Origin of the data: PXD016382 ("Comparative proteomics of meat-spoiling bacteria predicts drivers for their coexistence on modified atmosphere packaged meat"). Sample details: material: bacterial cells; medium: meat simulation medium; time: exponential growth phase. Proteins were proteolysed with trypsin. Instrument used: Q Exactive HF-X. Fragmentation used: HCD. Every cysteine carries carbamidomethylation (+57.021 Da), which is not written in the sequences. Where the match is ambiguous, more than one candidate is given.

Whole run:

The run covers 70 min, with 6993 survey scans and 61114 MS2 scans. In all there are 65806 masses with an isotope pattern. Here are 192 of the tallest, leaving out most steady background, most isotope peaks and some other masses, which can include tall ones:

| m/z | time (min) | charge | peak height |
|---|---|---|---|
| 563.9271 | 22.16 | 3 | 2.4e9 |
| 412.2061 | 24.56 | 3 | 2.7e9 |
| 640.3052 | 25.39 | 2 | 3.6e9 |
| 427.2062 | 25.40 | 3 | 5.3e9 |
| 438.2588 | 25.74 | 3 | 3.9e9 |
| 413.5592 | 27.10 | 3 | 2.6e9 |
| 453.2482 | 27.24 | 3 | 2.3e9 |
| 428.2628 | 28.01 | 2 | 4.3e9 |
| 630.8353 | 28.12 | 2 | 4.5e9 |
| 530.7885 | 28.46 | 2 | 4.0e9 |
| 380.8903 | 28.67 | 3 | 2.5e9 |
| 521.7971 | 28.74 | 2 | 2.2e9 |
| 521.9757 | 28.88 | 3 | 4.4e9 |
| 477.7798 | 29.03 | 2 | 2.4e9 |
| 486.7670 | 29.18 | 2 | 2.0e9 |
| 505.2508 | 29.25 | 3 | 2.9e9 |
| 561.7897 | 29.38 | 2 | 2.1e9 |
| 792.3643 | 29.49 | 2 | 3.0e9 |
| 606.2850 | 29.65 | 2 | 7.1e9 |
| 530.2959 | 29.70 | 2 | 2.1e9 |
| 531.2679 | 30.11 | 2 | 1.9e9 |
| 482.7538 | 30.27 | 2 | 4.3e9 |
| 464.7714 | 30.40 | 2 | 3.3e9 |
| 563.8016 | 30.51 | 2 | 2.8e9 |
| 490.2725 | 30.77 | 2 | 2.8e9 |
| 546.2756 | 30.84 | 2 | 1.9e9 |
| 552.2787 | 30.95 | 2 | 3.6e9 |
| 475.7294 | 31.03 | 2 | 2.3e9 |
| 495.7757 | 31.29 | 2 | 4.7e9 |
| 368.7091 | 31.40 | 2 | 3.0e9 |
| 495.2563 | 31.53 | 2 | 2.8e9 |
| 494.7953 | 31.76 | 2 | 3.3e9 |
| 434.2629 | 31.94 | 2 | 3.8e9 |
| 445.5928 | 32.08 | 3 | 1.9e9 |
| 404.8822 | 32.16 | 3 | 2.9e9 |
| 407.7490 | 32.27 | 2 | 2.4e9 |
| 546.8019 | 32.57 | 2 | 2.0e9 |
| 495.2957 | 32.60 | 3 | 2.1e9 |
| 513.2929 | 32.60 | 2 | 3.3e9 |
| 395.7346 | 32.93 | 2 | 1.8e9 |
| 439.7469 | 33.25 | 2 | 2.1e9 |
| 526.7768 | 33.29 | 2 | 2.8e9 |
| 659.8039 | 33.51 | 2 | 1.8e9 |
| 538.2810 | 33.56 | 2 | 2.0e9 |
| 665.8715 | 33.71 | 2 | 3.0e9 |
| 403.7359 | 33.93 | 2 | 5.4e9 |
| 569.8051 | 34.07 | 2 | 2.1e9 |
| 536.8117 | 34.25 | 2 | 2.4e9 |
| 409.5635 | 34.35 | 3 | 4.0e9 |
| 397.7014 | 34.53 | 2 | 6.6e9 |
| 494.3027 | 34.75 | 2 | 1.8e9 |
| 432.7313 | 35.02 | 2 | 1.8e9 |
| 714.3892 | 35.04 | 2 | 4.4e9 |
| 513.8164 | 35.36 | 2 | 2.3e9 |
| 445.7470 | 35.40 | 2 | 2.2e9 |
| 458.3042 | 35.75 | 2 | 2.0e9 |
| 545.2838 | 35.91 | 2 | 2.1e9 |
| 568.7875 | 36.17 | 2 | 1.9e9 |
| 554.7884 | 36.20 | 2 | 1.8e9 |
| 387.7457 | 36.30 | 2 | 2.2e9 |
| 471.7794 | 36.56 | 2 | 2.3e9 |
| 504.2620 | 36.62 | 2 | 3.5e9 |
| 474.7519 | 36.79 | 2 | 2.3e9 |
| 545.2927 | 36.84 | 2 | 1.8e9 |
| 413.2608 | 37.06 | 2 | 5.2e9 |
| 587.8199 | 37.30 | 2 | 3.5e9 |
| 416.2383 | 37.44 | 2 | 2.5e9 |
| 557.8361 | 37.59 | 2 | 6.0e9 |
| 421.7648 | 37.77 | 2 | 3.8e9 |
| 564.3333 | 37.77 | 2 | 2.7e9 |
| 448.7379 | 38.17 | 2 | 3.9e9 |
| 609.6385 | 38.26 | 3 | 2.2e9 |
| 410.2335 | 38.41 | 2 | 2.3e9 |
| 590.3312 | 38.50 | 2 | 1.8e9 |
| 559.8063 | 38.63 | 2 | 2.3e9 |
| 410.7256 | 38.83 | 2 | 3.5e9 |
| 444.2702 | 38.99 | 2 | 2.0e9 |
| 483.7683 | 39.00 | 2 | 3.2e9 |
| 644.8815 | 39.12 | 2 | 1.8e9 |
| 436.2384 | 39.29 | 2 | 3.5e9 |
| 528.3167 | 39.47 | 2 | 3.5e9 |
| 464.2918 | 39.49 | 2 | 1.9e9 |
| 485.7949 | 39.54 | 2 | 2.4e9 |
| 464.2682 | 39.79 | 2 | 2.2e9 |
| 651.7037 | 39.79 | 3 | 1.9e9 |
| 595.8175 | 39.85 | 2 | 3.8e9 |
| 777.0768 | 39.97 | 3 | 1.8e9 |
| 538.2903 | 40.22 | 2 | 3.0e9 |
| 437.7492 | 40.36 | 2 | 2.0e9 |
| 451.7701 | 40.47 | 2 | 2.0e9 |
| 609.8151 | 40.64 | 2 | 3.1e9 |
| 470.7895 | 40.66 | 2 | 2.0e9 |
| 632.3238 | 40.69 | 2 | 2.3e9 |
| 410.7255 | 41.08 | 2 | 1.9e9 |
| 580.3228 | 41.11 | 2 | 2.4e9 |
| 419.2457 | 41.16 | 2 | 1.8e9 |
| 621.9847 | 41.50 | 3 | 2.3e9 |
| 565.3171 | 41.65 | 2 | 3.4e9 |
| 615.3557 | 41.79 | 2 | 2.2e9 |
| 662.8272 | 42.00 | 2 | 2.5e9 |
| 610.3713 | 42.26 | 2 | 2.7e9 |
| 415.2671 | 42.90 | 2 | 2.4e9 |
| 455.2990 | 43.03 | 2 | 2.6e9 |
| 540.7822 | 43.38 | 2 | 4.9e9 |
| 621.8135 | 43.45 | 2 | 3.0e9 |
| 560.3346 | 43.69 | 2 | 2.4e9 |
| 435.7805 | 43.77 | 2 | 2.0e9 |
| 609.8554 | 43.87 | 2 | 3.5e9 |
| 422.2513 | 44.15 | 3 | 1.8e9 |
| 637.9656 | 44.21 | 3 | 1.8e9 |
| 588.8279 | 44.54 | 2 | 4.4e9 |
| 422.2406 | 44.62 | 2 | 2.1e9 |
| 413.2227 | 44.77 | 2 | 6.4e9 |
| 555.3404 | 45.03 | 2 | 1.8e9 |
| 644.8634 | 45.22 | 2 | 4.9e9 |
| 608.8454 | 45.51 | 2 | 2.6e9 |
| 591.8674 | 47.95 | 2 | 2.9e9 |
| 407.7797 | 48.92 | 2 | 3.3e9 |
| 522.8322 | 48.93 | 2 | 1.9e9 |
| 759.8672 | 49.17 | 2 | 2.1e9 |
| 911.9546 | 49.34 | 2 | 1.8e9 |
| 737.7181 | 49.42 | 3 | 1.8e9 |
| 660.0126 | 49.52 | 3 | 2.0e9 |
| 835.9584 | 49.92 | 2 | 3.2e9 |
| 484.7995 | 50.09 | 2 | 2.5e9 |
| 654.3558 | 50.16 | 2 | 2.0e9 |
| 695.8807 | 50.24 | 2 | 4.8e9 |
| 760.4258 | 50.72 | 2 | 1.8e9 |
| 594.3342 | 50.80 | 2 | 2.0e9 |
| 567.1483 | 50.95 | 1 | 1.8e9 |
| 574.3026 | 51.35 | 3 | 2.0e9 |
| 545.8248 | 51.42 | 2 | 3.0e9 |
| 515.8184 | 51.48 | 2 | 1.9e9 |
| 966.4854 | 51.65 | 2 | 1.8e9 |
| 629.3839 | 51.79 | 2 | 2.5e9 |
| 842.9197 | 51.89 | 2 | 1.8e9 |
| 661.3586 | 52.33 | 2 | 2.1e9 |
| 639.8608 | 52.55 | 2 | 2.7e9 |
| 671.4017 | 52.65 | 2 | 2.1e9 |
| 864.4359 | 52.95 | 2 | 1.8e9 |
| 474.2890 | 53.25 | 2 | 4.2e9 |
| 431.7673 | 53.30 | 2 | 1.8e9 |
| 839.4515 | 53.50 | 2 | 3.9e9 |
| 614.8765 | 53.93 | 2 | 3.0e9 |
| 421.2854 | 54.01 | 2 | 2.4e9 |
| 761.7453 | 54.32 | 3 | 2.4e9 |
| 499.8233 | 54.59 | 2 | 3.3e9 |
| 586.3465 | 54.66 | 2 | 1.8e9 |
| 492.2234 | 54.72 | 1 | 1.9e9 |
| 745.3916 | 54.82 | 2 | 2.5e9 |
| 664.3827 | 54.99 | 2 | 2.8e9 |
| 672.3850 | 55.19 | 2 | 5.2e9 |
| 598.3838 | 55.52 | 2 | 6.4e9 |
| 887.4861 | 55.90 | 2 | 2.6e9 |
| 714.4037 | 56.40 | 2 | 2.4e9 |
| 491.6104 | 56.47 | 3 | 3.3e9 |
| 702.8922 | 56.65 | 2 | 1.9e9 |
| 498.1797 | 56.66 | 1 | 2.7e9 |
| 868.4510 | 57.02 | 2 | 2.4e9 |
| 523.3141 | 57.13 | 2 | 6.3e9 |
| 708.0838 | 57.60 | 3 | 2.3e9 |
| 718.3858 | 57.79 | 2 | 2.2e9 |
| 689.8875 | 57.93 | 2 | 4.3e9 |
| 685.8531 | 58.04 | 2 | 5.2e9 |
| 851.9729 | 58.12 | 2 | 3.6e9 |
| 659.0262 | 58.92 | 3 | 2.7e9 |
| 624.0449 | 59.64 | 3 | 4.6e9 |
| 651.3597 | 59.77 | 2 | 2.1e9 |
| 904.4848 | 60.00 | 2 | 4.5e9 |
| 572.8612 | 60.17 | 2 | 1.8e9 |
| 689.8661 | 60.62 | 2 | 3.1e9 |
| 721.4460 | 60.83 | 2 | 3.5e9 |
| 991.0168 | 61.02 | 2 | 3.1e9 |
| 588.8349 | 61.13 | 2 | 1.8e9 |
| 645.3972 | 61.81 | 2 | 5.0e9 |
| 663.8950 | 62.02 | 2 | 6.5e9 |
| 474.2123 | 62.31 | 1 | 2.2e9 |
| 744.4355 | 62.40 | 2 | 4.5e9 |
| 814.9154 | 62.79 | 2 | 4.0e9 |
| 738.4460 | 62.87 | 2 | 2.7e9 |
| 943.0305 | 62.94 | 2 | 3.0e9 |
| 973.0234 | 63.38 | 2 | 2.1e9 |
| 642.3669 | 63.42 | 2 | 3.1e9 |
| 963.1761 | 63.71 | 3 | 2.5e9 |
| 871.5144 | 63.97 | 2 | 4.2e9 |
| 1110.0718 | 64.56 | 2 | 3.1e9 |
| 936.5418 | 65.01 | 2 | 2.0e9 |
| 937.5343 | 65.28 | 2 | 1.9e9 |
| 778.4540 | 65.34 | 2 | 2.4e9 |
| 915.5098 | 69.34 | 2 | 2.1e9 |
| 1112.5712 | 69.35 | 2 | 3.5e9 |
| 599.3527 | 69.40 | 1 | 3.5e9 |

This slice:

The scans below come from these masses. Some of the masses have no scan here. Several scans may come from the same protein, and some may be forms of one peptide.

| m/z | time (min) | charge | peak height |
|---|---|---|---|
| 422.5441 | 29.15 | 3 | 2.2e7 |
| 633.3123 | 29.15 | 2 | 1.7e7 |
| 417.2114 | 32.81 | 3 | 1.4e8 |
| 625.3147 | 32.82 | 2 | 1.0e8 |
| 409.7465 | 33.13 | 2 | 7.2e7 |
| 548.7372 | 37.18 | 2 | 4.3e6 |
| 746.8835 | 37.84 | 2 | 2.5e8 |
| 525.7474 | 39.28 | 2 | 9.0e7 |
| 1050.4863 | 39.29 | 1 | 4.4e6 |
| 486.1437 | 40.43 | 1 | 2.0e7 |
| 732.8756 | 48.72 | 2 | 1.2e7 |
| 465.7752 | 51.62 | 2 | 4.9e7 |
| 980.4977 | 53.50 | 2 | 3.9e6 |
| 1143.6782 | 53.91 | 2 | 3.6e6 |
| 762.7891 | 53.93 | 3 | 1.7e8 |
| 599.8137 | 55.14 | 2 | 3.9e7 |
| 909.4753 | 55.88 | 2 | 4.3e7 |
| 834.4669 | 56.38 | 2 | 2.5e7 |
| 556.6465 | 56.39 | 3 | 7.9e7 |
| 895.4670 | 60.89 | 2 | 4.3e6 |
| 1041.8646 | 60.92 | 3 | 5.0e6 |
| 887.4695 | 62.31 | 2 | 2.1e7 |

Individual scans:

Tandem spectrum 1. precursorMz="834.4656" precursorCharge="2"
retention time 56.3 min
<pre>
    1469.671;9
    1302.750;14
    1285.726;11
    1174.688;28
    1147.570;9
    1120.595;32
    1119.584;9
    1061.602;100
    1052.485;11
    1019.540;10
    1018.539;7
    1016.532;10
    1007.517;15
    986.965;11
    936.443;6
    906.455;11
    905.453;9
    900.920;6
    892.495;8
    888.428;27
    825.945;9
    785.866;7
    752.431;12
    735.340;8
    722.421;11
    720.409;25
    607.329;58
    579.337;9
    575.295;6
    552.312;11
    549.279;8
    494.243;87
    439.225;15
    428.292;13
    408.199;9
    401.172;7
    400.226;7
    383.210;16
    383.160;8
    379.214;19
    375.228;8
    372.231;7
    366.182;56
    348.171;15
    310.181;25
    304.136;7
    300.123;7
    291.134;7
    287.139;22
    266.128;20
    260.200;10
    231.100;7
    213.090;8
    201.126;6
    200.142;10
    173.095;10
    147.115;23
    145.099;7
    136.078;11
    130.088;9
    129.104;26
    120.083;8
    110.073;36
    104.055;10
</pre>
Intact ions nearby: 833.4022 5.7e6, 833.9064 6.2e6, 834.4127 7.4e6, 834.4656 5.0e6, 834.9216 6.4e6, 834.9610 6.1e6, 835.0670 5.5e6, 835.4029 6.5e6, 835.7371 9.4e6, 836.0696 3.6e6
Peak annotations:
m/z 110.073: H immonium
m/z 129.104: y1-H2O
m/z 130.088: y1-NH3
m/z 136.078: Y immonium
m/z 147.115: y1
m/z 201.126: a2
m/z 266.128: internal HQ
m/z 310.181: y2
m/z 348.171: b3-H2O
m/z 366.182: b3
m/z 379.214: internal LHQ
m/z 439.225: y3
m/z 494.243: b4
m/z 552.312: y4
m/z 579.337: y10-NH3 2+
m/z 607.329: b5
m/z 720.409: y12 2+
m/z 722.421: y6
m/z 1061.602: y9
m/z 1174.688: y10
m/z 1285.726: y11-NH3
m/z 1302.750: y11
Possible peptides:
1) DLHQIPEIGLLEYK (confident, 99%)
From: N-acetyldiaminopimelate deacetylase (CKN69_12905, A0A7Z8CWR7)
Looks chimeric with: ASDCLTLEQVAEAMK (2+), giving y5 549.279, y8 905.453, y9 1018.539, y10 1119.584

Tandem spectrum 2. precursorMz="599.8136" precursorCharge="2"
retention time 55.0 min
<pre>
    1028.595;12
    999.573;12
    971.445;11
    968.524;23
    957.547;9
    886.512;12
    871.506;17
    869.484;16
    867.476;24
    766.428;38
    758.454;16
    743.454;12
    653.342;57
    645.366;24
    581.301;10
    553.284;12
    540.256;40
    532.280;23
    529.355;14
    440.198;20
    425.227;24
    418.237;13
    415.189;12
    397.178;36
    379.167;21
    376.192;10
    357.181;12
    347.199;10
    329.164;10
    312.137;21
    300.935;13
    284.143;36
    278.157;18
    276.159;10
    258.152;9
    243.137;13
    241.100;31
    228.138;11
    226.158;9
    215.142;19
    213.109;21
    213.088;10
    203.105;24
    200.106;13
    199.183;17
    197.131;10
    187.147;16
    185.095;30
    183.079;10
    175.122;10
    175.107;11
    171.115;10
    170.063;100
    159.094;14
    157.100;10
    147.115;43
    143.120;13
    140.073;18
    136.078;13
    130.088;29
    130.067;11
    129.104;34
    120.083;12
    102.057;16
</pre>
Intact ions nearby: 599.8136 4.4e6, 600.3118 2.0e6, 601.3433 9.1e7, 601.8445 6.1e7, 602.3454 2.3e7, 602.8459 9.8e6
Peak annotations:
m/z 102.057: a1
m/z 120.083: F immonium
m/z 129.104: y1-H2O
m/z 130.088: y1-NH3
m/z 147.115: y1
m/z 203.105: a2
m/z 213.088: b2-H2O
m/z 278.157: y2
m/z 376.192: internal IDF
m/z 415.189: b4-H2O
m/z 425.227: y3
m/z 540.256: y4
m/z 653.342: y5
m/z 766.428: y6
m/z 867.476: y7
m/z 968.524: y8
Possible peptides:
1) ETTTLIDFMK (confident, 99%)
From: N-acetyldiaminopimelate deacetylase (CKN69_12905, A0A7Z8CWR7)

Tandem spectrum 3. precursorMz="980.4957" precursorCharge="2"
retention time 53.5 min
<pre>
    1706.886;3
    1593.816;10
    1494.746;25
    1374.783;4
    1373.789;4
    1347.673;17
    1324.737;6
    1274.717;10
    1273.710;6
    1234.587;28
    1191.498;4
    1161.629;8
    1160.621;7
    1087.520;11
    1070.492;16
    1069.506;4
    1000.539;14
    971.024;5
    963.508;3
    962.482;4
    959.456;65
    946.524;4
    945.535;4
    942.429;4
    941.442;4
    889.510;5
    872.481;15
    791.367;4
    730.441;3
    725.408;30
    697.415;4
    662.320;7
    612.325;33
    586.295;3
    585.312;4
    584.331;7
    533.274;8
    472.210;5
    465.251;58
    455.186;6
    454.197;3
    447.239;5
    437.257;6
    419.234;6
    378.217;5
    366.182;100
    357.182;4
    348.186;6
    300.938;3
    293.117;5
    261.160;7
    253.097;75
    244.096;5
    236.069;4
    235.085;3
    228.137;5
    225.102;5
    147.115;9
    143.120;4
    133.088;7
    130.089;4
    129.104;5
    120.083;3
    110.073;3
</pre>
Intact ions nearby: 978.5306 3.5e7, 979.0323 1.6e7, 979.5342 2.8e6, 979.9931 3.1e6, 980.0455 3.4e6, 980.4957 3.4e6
Peak annotations:
m/z 110.073: H immonium
m/z 120.083: F immonium
m/z 129.104: y1-H2O
m/z 130.089: y1-NH3
m/z 147.115: y1
m/z 225.102: a2
m/z 235.085: b2-H2O
m/z 244.096: internal EN
m/z 253.097: b2
m/z 261.160: y3
m/z 366.182: b3
m/z 419.234: y5
m/z 437.257: a4
m/z 447.239: b4-H2O
m/z 465.251: b4
m/z 533.274: y6
m/z 584.331: a5
m/z 612.325: b5
m/z 662.320: y7
m/z 697.415: a6
m/z 725.408: b6
m/z 791.367: y8
m/z 872.481: b7
m/z 941.442: y10-H2O
m/z 942.429: y10-NH3
m/z 959.456: y10
m/z 1000.539: b8
m/z 1069.506: y11-H2O
m/z 1070.492: y11-NH3
m/z 1087.520: y11
m/z 1234.587: y12
m/z 1347.673: y13
m/z 1494.746: y14
m/z 1593.816: y15
m/z 1706.886: y16
Possible peptides:
1) DHLVFLFQPAEENASGGK isolated at M+1 (confident, 99%)
From: N-acetyldiaminopimelate deacetylase (CKN69_12905, A0A7Z8CWR7)

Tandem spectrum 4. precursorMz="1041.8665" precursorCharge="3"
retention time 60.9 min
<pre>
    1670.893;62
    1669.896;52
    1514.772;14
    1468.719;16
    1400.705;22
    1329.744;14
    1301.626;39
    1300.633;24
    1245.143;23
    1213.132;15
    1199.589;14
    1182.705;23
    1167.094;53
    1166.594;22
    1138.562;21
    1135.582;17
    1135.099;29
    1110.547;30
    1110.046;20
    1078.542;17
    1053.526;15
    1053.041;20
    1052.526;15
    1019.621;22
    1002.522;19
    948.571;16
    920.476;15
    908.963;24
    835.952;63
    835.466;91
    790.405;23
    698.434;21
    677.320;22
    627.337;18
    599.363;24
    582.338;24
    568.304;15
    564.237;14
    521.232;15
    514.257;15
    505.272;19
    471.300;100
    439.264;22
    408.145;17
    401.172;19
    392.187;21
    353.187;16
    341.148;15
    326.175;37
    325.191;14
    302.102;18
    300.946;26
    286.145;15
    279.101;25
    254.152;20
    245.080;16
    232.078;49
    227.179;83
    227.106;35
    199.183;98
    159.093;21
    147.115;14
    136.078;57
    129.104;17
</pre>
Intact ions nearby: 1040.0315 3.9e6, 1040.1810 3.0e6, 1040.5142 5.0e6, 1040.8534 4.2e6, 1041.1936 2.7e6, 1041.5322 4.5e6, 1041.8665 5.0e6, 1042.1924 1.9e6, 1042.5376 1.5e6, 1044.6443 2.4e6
Peak annotations:
m/z 129.104: y1-H2O
m/z 136.078: Y immonium
m/z 147.115: y1
m/z 159.093: W immonium
m/z 199.183: a2
m/z 227.179: b2
m/z 286.145: internal EGV
m/z 302.102: internal DEG
m/z 325.191: internal VQP
m/z 341.148: internal PNE
m/z 392.187: internal LYD
m/z 401.172: internal DEGV
m/z 408.145: internal YDE
m/z 471.300: y4
m/z 505.272: b4
m/z 521.232: internal LYDE
m/z 582.338: y5-NH3
m/z 599.363: y5
m/z 698.434: y6
m/z 790.405: b7
m/z 908.963: y15 2+
m/z 948.571: y8
m/z 1019.621: y9
m/z 1052.526: y17 2+
m/z 1110.046: y18 2+
m/z 1110.547: y18 2+ 13C
m/z 1166.594: y19 2+
m/z 1167.094: y19 2+ 13C
m/z 1300.633: y22-NH3 2+
m/z 1329.744: y11
m/z 1669.896: y14
m/z 1670.893: y14 13C
Possible peptides:
1) LLYDEGVLDTWM[Oxidation]PNEFYALHVQPNLK isolated at M+2 (fairly confident, 90%)
From: N-acetyldiaminopimelate deacetylase (CKN69_12905, A0A7Z8CWR7)

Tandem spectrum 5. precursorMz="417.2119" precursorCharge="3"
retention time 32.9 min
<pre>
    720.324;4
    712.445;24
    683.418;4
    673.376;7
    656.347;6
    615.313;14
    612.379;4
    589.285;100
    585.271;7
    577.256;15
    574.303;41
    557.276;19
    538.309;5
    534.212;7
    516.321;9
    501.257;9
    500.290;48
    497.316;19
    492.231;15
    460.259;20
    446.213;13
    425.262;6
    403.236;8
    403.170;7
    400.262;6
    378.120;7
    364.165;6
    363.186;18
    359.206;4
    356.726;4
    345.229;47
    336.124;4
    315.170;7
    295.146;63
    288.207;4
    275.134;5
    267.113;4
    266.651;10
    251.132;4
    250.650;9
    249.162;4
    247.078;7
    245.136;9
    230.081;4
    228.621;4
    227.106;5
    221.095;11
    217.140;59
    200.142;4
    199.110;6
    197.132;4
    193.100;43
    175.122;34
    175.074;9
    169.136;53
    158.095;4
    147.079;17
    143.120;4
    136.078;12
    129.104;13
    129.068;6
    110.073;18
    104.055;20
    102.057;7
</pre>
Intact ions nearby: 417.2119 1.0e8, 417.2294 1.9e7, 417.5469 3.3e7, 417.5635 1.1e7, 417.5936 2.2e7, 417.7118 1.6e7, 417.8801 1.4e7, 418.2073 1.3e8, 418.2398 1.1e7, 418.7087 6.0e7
Peak annotations:
m/z 104.055: M immonium
m/z 158.095: y1-NH3
m/z 175.122: y1
m/z 200.142: b2
m/z 288.207: y2
m/z 315.170: b3
m/z 345.229: y3
m/z 378.120: internal DMM
m/z 446.213: b4
m/z 460.259: y4
m/z 557.276: y5-NH3
m/z 574.303: y5
m/z 577.256: b5
m/z 656.347: y6-NH3
m/z 673.376: y6
Possible peptides:
1) AKDMMVNDGIR (confident, 99%)
From: Translation initiation factor IF-3 (infC, A0A2R7ZZZ8)

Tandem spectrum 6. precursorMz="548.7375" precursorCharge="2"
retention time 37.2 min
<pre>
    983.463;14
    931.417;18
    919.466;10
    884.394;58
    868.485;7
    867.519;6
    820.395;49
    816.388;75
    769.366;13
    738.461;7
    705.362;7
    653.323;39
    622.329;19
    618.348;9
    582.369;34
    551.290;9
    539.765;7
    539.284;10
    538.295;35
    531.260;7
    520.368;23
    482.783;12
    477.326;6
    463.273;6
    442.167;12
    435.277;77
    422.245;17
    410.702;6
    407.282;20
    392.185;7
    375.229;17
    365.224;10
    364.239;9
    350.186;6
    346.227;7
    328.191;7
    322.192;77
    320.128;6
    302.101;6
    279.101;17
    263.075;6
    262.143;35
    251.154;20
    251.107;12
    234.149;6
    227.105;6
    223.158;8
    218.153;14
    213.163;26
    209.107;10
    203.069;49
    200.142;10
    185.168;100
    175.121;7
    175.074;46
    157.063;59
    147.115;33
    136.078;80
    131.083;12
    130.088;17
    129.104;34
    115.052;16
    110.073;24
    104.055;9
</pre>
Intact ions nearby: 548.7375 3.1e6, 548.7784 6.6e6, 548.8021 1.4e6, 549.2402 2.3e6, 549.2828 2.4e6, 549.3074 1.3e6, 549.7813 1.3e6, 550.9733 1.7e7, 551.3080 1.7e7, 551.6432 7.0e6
Peak annotations: none
Possible peptides: none found

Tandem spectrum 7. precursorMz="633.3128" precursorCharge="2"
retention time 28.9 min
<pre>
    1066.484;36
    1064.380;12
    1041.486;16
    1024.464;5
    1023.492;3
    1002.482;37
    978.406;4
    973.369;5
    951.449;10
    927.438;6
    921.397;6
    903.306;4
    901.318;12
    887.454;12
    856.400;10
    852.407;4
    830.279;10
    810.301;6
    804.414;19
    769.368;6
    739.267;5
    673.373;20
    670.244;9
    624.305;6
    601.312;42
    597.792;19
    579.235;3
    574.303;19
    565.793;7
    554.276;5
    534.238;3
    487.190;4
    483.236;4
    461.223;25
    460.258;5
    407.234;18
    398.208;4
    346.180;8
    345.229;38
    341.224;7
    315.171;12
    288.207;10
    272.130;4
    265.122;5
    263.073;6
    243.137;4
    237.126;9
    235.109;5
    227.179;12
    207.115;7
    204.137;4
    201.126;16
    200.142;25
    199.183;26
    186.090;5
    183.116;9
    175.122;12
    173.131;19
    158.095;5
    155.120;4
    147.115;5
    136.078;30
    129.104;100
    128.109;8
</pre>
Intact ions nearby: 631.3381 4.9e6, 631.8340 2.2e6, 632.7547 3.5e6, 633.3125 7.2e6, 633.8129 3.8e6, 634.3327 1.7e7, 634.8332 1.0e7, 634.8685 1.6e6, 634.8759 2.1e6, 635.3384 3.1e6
Against scan 5, this peptide measures about 16.00 Da heavier. Shared peaks include scan 5's b2, b3, y1, y2, y3, y4, y5 and y6.
Peak annotations:
m/z 158.095: y1-NH3
m/z 175.122: y1
m/z 183.116: b2-NH3
m/z 200.142: b2
m/z 288.207: y2
m/z 315.171: b3
m/z 345.229: y3
m/z 398.208: b4-CH4SO
m/z 460.258: y4
m/z 565.793: y10-CH4SO 2+
m/z 574.303: y5
m/z 597.792: y10 2+
m/z 601.312: precursor-CH4SO 2+
m/z 624.305: precursor-H2O 2+
m/z 673.373: y6
m/z 804.414: y7
m/z 887.454: y8-CH4SO
m/z 921.397: b8
m/z 951.449: y8
m/z 1002.482: y9-CH4SO
m/z 1066.484: y9
Possible peptides:
1) AKDM[Oxidation]MVNDGIR (fairly confident, 95%)
From: Translation initiation factor IF-3 (infC, A0A2R7ZZZ8)

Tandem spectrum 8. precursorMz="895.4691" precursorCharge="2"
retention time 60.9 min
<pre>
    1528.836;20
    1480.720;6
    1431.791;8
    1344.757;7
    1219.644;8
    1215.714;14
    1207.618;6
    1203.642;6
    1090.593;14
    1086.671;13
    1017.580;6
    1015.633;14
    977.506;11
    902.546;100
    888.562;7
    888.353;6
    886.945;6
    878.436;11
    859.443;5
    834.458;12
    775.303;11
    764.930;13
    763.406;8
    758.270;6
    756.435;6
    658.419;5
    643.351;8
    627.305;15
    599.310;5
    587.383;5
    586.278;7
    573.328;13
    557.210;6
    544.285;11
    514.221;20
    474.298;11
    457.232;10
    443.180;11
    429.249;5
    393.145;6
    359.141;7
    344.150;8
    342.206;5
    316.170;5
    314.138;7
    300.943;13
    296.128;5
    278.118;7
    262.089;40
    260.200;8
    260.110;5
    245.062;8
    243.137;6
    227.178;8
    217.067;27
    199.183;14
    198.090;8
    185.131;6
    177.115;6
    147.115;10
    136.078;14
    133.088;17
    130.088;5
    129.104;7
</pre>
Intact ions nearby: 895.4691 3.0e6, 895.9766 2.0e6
Peak annotations:
m/z 129.104: y1-H2O
m/z 130.088: y1-NH3
m/z 147.115: y1
m/z 185.131: internal AI
m/z 198.090: b2-CH4SO
m/z 245.062: b2-NH3
m/z 260.200: y2
m/z 262.089: b2
m/z 296.128: internal PSE-H2O
m/z 314.138: internal PSE
m/z 316.170: internal PFA
m/z 359.141: b3
m/z 443.180: internal PSEE
m/z 474.298: y4
m/z 514.221: internal PSEEA
m/z 544.285: internal PFAID
m/z 557.210: b5-H2O
m/z 587.383: y5
m/z 627.305: internal PSEEAI
m/z 643.351: internal PFAIDV
m/z 658.419: y6
m/z 758.270: b7-NH3
m/z 764.930: y14 2+
m/z 775.303: b7
m/z 902.546: y8
m/z 1015.633: y9
m/z 1086.671: y10
m/z 1215.714: y11
m/z 1344.757: y12
m/z 1431.791: y13
m/z 1528.836: y14
Possible peptides:
1) M[Oxidation]NPSEEAIPFAIDVLK (confident, 99%)
From: N-acetyldiaminopimelate deacetylase (CKN69_12905, A0A7Z8CWR7)

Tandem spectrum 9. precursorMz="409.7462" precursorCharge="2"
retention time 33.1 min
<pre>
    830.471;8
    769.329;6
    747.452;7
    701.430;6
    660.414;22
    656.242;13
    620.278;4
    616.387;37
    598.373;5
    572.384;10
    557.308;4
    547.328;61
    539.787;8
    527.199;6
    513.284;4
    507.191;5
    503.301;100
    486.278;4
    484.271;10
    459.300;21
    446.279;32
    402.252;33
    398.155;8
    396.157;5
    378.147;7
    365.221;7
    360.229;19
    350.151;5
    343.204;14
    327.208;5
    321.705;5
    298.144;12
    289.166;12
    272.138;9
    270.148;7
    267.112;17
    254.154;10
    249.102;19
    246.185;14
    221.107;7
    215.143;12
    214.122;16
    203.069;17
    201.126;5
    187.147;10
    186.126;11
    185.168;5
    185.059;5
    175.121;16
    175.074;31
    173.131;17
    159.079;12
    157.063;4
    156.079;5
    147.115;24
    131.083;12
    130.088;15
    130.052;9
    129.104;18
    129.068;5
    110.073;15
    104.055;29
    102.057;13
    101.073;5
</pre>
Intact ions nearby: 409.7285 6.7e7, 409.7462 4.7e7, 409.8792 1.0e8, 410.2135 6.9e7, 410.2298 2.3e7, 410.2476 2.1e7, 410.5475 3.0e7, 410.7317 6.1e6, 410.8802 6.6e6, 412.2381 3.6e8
Peak annotations:
m/z 131.083: a2
m/z 159.079: b2
m/z 175.121: y1
m/z 254.154: b3-H2O
m/z 321.705: y6-H2O 2+
m/z 365.221: y7-H2O 2+
m/z 446.279: y4
m/z 547.328: y5
m/z 660.414: y6
m/z 747.452: y7
Possible peptides:
1) ASLTGTIR (confident, 98%)
From: N-acetyldiaminopimelate deacetylase (CKN69_12905, A0A7Z8CWR7)
Looks chimeric with: MEHEELVNVK (3+), giving y1 147.115, y2 246.185, y3 360.229, b3 398.155, y4 459.300, b4 527.199, y5 572.384, b5 656.242, y6 701.430, b6 769.329, y7 830.471

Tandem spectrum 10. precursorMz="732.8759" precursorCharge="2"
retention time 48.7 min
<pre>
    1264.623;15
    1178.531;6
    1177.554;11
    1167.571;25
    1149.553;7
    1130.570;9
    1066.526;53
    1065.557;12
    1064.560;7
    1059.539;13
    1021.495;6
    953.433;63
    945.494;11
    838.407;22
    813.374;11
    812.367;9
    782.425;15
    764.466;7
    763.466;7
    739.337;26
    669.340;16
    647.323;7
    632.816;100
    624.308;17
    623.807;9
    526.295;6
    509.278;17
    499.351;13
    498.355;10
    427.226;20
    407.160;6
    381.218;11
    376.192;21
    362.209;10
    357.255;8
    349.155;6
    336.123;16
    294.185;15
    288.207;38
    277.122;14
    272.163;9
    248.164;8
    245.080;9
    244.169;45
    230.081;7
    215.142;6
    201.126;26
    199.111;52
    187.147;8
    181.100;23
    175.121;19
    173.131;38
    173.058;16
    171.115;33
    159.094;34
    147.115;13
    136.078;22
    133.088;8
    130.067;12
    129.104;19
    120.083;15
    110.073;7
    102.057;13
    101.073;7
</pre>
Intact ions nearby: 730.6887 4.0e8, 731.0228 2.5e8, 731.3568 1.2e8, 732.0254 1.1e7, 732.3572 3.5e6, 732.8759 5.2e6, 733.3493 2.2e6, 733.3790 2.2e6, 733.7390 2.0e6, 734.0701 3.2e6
Peak annotations:
m/z 120.083: F immonium
m/z 129.104: y1-H2O
m/z 147.115: y1
m/z 171.115: internal PT-CO
m/z 173.131: a2
m/z 181.100: internal PT-H2O
m/z 187.147: internal TI-CO
m/z 199.111: internal PT
m/z 201.126: b2
m/z 215.142: internal TI
m/z 248.164: y2
m/z 362.209: y3
m/z 381.218: b4-H2O
m/z 427.226: internal PTID
m/z 509.278: y4
m/z 526.295: internal PTIDV
m/z 623.807: y11-H2O 2+
m/z 624.308: y5
m/z 632.816: y11 2+
m/z 739.337: y6
m/z 838.407: y7
m/z 953.433: y8
m/z 1066.526: y9
m/z 1149.553: y10-H2O
m/z 1167.571: y10
m/z 1264.623: y11
Possible peptides:
1) LSPTIDVN[Deamidated]DFNTK (confident, 99%)
From: Translation initiation factor IF-3 (infC, A0A2R7ZZZ8)

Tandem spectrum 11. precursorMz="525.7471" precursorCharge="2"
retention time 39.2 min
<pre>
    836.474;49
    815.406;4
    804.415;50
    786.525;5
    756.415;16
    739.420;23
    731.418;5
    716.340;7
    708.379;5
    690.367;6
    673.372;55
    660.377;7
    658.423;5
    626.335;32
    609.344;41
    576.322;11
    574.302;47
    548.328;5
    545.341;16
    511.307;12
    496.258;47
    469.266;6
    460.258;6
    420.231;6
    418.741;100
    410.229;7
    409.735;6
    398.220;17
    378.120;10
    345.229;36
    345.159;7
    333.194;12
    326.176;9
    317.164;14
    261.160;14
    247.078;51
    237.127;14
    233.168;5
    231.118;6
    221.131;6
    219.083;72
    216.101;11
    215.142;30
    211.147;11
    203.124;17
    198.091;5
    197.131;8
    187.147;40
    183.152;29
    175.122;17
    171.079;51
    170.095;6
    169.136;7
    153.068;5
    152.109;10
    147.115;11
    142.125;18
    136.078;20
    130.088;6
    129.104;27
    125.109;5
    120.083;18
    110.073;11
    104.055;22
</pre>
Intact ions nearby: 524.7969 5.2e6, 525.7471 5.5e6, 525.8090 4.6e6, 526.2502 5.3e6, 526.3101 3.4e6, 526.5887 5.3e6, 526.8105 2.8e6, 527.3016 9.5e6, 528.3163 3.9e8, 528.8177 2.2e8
Against scan 5, the neutral mass is about 199.13 Da lighter. The peaks in common include scan 5's y1, y3, y4, y5 and y6. Shifted by that mass: scan 5's b4 to 247.078 (b2 here), b5 to 378.120 (b3 here).
Peak annotations:
m/z 104.055: M immonium
m/z 175.122: y1
m/z 219.083: a2
m/z 247.078: b2
m/z 345.229: y3
m/z 378.120: b3
m/z 460.258: y4
m/z 574.302: y5
m/z 673.372: y6
m/z 804.415: y7
Possible peptides:
1) DMMVNDGIR (confident, 99%)
From: Translation initiation factor IF-3 (infC, A0A2R7ZZZ8)

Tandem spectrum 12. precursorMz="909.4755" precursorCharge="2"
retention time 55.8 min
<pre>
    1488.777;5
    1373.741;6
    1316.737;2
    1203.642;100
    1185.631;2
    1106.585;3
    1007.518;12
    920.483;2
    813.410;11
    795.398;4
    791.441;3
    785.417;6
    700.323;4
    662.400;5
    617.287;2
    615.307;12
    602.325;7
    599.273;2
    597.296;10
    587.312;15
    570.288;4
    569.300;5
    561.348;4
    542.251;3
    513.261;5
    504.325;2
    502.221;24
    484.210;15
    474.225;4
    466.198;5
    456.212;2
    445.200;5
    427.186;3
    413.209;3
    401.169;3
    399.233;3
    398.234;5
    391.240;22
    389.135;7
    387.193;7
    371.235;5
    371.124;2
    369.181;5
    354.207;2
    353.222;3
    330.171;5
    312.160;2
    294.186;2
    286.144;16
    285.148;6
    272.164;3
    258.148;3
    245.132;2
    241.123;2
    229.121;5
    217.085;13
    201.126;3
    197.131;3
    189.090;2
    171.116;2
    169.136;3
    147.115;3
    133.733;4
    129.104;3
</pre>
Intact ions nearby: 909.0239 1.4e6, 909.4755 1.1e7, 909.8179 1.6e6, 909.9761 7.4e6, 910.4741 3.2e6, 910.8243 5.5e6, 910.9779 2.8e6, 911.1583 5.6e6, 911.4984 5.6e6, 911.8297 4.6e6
Peak annotations:
m/z 129.104: y1-H2O
m/z 147.115: y1
m/z 169.136: internal PV-CO
m/z 171.116: internal GL
m/z 189.090: a2
m/z 197.131: internal PV
m/z 201.126: internal DI-CO
m/z 217.085: b2
m/z 229.121: internal DI
m/z 245.132: internal PF
m/z 272.164: internal TGL
m/z 286.144: internal IDG
m/z 294.186: y2
m/z 312.160: b3-H2O
m/z 330.171: b3
m/z 391.240: y3
m/z 399.233: internal IDGL
m/z 401.169: internal DIDG
m/z 413.209: internal PVSE
m/z 427.186: b4-H2O
m/z 445.200: b4
m/z 474.225: a5
m/z 484.210: b5-H2O
m/z 502.221: b5
m/z 504.325: y4
m/z 542.251: internal PVSEE
m/z 561.348: y5
m/z 587.312: a6
m/z 597.296: b6-H2O
m/z 602.325: y11 2+
m/z 615.307: b6
m/z 662.400: y6
m/z 791.441: y7
m/z 920.483: y8
m/z 1007.518: y9
m/z 1106.585: y10
m/z 1185.631: y11-H2O
m/z 1203.642: y11
m/z 1316.737: y12
m/z 1373.741: y13
m/z 1488.777: y14
Possible peptides:
1) TDIDGLPVSEETGLPFK (confident, 99%)
From: N-acetyldiaminopimelate deacetylase (CKN69_12905, A0A7Z8CWR7)

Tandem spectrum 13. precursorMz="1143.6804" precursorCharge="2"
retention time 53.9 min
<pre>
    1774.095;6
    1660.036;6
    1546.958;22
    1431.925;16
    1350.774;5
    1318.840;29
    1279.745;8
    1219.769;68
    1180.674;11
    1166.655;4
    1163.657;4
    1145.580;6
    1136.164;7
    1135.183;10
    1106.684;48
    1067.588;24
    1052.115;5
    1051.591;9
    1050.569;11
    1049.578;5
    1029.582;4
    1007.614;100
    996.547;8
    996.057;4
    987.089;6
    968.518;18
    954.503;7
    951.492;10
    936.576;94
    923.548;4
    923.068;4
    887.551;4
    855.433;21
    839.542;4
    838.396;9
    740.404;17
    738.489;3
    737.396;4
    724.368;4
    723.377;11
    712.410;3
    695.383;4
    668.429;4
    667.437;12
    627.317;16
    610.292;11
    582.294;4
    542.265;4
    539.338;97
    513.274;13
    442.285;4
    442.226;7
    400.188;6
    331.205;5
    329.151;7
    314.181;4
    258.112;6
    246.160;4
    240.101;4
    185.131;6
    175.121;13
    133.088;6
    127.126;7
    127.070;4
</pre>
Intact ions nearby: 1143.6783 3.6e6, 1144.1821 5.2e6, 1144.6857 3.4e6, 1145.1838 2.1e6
Peak annotations:
m/z 175.121: y1
m/z 185.131: b2
m/z 240.101: internal EQ-H2O
m/z 246.160: y2
m/z 258.112: internal EQ
m/z 329.151: internal AEQ
m/z 400.188: internal AEQA
m/z 442.285: y4
m/z 513.274: b5
m/z 539.338: y5
m/z 610.292: b6-NH3
m/z 627.317: b6
m/z 667.437: y6
m/z 712.410: a7
m/z 723.377: b7-NH3
m/z 740.404: b7
m/z 855.433: b8
m/z 887.551: y17 2+
m/z 923.068: y18 2+
m/z 936.576: y9
m/z 951.492: b9-NH3
m/z 968.518: b9
m/z 987.089: y19 2+
m/z 1007.614: y10
m/z 1049.578: b10-H2O
m/z 1050.569: b10-NH3
m/z 1067.588: b10
m/z 1106.684: y11
m/z 1163.657: b11-NH3
m/z 1180.674: b11
m/z 1219.769: y12
m/z 1279.745: b12
m/z 1318.840: y13
m/z 1350.774: b13
m/z 1431.925: y14
m/z 1546.958: y15
m/z 1660.036: y16
m/z 1774.095: y17
Possible peptides:
1) LAEQANLDLVLVAPTAKPPVAR (confident, 99%)
From: Translation initiation factor IF-3 (infC, A0A2R7ZZZ8)

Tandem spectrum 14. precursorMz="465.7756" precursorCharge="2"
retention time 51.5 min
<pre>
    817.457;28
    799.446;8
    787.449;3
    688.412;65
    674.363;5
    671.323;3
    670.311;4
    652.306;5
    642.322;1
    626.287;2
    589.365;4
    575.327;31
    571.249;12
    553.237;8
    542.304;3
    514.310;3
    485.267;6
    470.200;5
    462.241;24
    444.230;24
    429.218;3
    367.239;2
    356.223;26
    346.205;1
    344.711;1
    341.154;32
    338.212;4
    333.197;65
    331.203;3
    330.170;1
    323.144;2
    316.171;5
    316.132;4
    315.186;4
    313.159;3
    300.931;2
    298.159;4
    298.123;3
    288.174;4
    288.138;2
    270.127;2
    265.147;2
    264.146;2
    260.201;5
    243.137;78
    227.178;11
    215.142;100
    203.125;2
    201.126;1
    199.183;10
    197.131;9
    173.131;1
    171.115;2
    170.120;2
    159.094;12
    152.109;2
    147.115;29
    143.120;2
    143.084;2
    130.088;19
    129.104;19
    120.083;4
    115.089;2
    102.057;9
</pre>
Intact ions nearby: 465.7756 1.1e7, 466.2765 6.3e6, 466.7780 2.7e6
Peak annotations:
m/z 102.057: E immonium
m/z 129.104: y1-H2O
m/z 130.088: y1-NH3
m/z 147.115: y1
m/z 159.094: W immonium
m/z 199.183: internal II-CO
m/z 215.142: a2
m/z 227.178: internal II
m/z 243.137: b2
m/z 288.138: internal EW-CO
m/z 298.123: internal EW-H2O
m/z 315.186: y2-H2O
m/z 316.132: internal EW
m/z 316.171: y2-NH3
m/z 333.197: y2
m/z 338.212: b3-H2O
m/z 344.711: y5 2+
m/z 356.223: b3
m/z 429.218: internal IEW
m/z 444.230: y3-H2O
m/z 462.241: y3
m/z 485.267: internal EIIE
m/z 542.304: internal IIEW
m/z 575.327: y4
m/z 688.412: y5
m/z 799.446: y6-H2O
m/z 817.457: y6
Possible peptides:
1) LEIIEWK (confident, 99%)
From: N-acetyldiaminopimelate deacetylase (CKN69_12905, A0A7Z8CWR7)

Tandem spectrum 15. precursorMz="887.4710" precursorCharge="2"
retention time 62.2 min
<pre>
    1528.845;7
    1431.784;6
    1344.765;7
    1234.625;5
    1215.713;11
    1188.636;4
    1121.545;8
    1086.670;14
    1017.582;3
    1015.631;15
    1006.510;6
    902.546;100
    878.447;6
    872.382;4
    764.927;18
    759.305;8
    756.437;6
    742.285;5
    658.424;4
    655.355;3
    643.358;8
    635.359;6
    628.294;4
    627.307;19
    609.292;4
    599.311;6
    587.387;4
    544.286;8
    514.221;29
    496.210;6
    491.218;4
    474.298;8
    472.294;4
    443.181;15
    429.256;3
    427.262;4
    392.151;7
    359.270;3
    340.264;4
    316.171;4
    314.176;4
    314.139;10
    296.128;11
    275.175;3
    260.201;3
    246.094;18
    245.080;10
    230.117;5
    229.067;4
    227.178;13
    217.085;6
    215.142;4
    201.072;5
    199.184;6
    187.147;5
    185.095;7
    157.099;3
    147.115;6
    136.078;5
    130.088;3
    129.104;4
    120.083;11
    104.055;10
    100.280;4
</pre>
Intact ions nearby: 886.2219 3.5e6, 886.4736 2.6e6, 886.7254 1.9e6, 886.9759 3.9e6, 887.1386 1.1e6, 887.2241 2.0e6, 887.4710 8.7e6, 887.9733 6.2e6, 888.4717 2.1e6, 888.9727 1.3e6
Compared with scan 8, the neutral mass is about 16.00 Da lighter. Recurring here: that scan's y8, y9, y10, y11, y12, y13, y14 and y14 2+. Shifted by that mass: that scan's b2 to 246.094, b7 to 759.305.
Peak annotations:
m/z 104.055: M immonium
m/z 120.083: F immonium
m/z 129.104: y1-H2O
m/z 130.088: y1-NH3
m/z 147.115: y1
m/z 157.099: internal PS-CO
m/z 185.095: internal PS
m/z 217.085: internal SE
m/z 229.067: b2-NH3
m/z 246.094: b2
m/z 260.201: y2
m/z 296.128: internal PSE-H2O
m/z 314.139: internal PSE
m/z 314.176: internal EAI
m/z 316.171: internal PFA
m/z 359.270: y3
m/z 429.256: internal AIPF
m/z 443.181: internal PSEE
m/z 474.298: y4
m/z 514.221: internal PSEEA
m/z 544.286: internal PFAID
m/z 587.387: y5
m/z 627.307: internal PSEEAI
m/z 643.358: internal PFAIDV
m/z 658.424: y6
m/z 742.285: b7-NH3
m/z 759.305: b7
m/z 764.927: y14 2+
m/z 902.546: y8
m/z 1015.631: y9
m/z 1086.670: y10
m/z 1215.713: y11
m/z 1344.765: y12
m/z 1431.784: y13
m/z 1528.845: y14
Possible peptides:
1) MNPSEEAIPFAIDVLK (confident, 99%)
From: N-acetyldiaminopimelate deacetylase (CKN69_12905, A0A7Z8CWR7)
Looks chimeric with: ILIAELDGAGADYPLSR (2+), giving b2 227.178, b3 340.264, y4 472.294, y5 635.359, y8 878.447, y10 1006.510, y12 1234.625

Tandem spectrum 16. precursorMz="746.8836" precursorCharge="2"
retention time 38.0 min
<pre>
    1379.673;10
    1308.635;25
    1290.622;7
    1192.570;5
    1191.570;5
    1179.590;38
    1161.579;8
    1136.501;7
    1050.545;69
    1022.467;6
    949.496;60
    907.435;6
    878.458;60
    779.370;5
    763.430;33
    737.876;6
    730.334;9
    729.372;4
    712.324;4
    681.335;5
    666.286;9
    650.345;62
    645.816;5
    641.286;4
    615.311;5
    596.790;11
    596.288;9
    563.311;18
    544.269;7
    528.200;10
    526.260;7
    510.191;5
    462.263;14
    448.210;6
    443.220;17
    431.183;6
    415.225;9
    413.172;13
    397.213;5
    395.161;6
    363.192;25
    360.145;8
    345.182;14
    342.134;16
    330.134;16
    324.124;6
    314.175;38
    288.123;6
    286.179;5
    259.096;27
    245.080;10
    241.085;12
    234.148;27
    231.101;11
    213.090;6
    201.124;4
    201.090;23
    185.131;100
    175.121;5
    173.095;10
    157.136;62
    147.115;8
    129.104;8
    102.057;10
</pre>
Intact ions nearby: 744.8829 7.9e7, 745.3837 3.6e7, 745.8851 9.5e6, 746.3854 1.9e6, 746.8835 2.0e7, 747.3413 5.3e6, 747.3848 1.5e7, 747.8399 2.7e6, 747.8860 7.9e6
Peak annotations:
m/z 102.057: E immonium
m/z 129.104: y1-H2O
m/z 147.115: y1
m/z 157.136: a2
m/z 173.095: internal TA
m/z 185.131: b2
m/z 201.090: internal AE
m/z 213.090: internal ET-H2O
m/z 231.101: internal ET
m/z 234.148: y2
m/z 241.085: internal EE-H2O
m/z 259.096: internal EE
m/z 286.179: a3
m/z 288.123: internal TAD
m/z 314.175: b3
m/z 330.134: internal AEE
m/z 342.134: internal EET-H2O
m/z 345.182: y3-H2O
m/z 360.145: internal EET
m/z 363.192: y3
m/z 415.225: a4
m/z 431.183: internal AEET
m/z 443.220: b4
m/z 462.263: y4
m/z 526.260: b5-H2O
m/z 544.269: b5
m/z 563.311: y5
m/z 615.311: b6
m/z 645.816: y12-H2O 2+
m/z 650.345: y6
m/z 681.335: y13-H2O 2+
m/z 712.324: b7-H2O
m/z 730.334: b7
m/z 737.876: precursor-H2O 2+
m/z 763.430: y7
m/z 878.458: y8
m/z 949.496: y9
m/z 1050.545: y10
m/z 1161.579: y11-H2O
m/z 1179.590: y11
m/z 1290.622: y12-H2O
m/z 1308.635: y12
m/z 1379.673: y13
Possible peptides:
1) LAEETADISTVESK (confident, 99%)
From: Translation initiation factor IF-3 (infC, A0A2R7ZZZ8)

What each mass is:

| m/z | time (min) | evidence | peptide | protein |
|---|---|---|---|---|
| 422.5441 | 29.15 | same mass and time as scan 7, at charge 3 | AKDM[Oxidation]MVNDGIR | infC |
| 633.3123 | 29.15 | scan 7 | AKDM[Oxidation]MVNDGIR | infC |
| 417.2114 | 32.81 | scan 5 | AKDMMVNDGIR | infC |
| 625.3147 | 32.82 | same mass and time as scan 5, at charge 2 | AKDMMVNDGIR | infC |
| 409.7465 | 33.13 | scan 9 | ASLTGTIR | N-acetyldiaminopimelate deacetylase (A0A7Z8CWR7) |
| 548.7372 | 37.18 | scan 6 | unknown | - |
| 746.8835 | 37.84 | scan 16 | LAEETADISTVESK | infC |
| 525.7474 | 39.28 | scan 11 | DMMVNDGIR | infC |
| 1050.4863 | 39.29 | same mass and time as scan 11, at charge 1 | DMMVNDGIR | infC |
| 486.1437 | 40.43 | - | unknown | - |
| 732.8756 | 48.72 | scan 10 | LSPTIDVN[Deamidated]DFNTK | infC |
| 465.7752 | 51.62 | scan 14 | LEIIEWK | N-acetyldiaminopimelate deacetylase (A0A7Z8CWR7) |
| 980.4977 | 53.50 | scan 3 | DHLVFLFQPAEENASGGK isolated at M+1 | N-acetyldiaminopimelate deacetylase (A0A7Z8CWR7) |
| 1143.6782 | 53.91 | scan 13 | LAEQANLDLVLVAPTAKPPVAR | infC |
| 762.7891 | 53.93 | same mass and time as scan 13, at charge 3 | LAEQANLDLVLVAPTAKPPVAR | infC |
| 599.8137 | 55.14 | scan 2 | ETTTLIDFMK | N-acetyldiaminopimelate deacetylase (A0A7Z8CWR7) |
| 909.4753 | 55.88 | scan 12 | TDIDGLPVSEETGLPFK | N-acetyldiaminopimelate deacetylase (A0A7Z8CWR7) |
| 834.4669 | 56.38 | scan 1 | DLHQIPEIGLLEYK | N-acetyldiaminopimelate deacetylase (A0A7Z8CWR7) |
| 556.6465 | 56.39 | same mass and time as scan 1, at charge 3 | DLHQIPEIGLLEYK | N-acetyldiaminopimelate deacetylase (A0A7Z8CWR7) |
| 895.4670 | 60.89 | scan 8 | M[Oxidation]NPSEEAIPFAIDVLK | N-acetyldiaminopimelate deacetylase (A0A7Z8CWR7) |
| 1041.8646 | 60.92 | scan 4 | LLYDEGVLDTWM[Oxidation]PNEFYALHVQPNLK isolated at M+2 | N-acetyldiaminopimelate deacetylase (A0A7Z8CWR7) |
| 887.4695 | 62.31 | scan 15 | MNPSEEAIPFAIDVLK | N-acetyldiaminopimelate deacetylase (A0A7Z8CWR7) |

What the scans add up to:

- Scans 1, 2, 3, 4, 8, 9, 12, 14 and 15: 8 peptides of N-acetyldiaminopimelate deacetylase (CKN69_12905, A0A7Z8CWR7). These scans cover residues 14-27, 44-50, 70-86, 119-162, 245-252, 299-308 and 354-369 of its 377 residues.
- Scans 5, 7, 10, 11, 13 and 16: 5 peptides of Translation initiation factor IF-3 (infC, A0A2R7ZZZ8). These scans cover residues 4-14, 39-60, 92-104 and 142-155 of its 173 residues.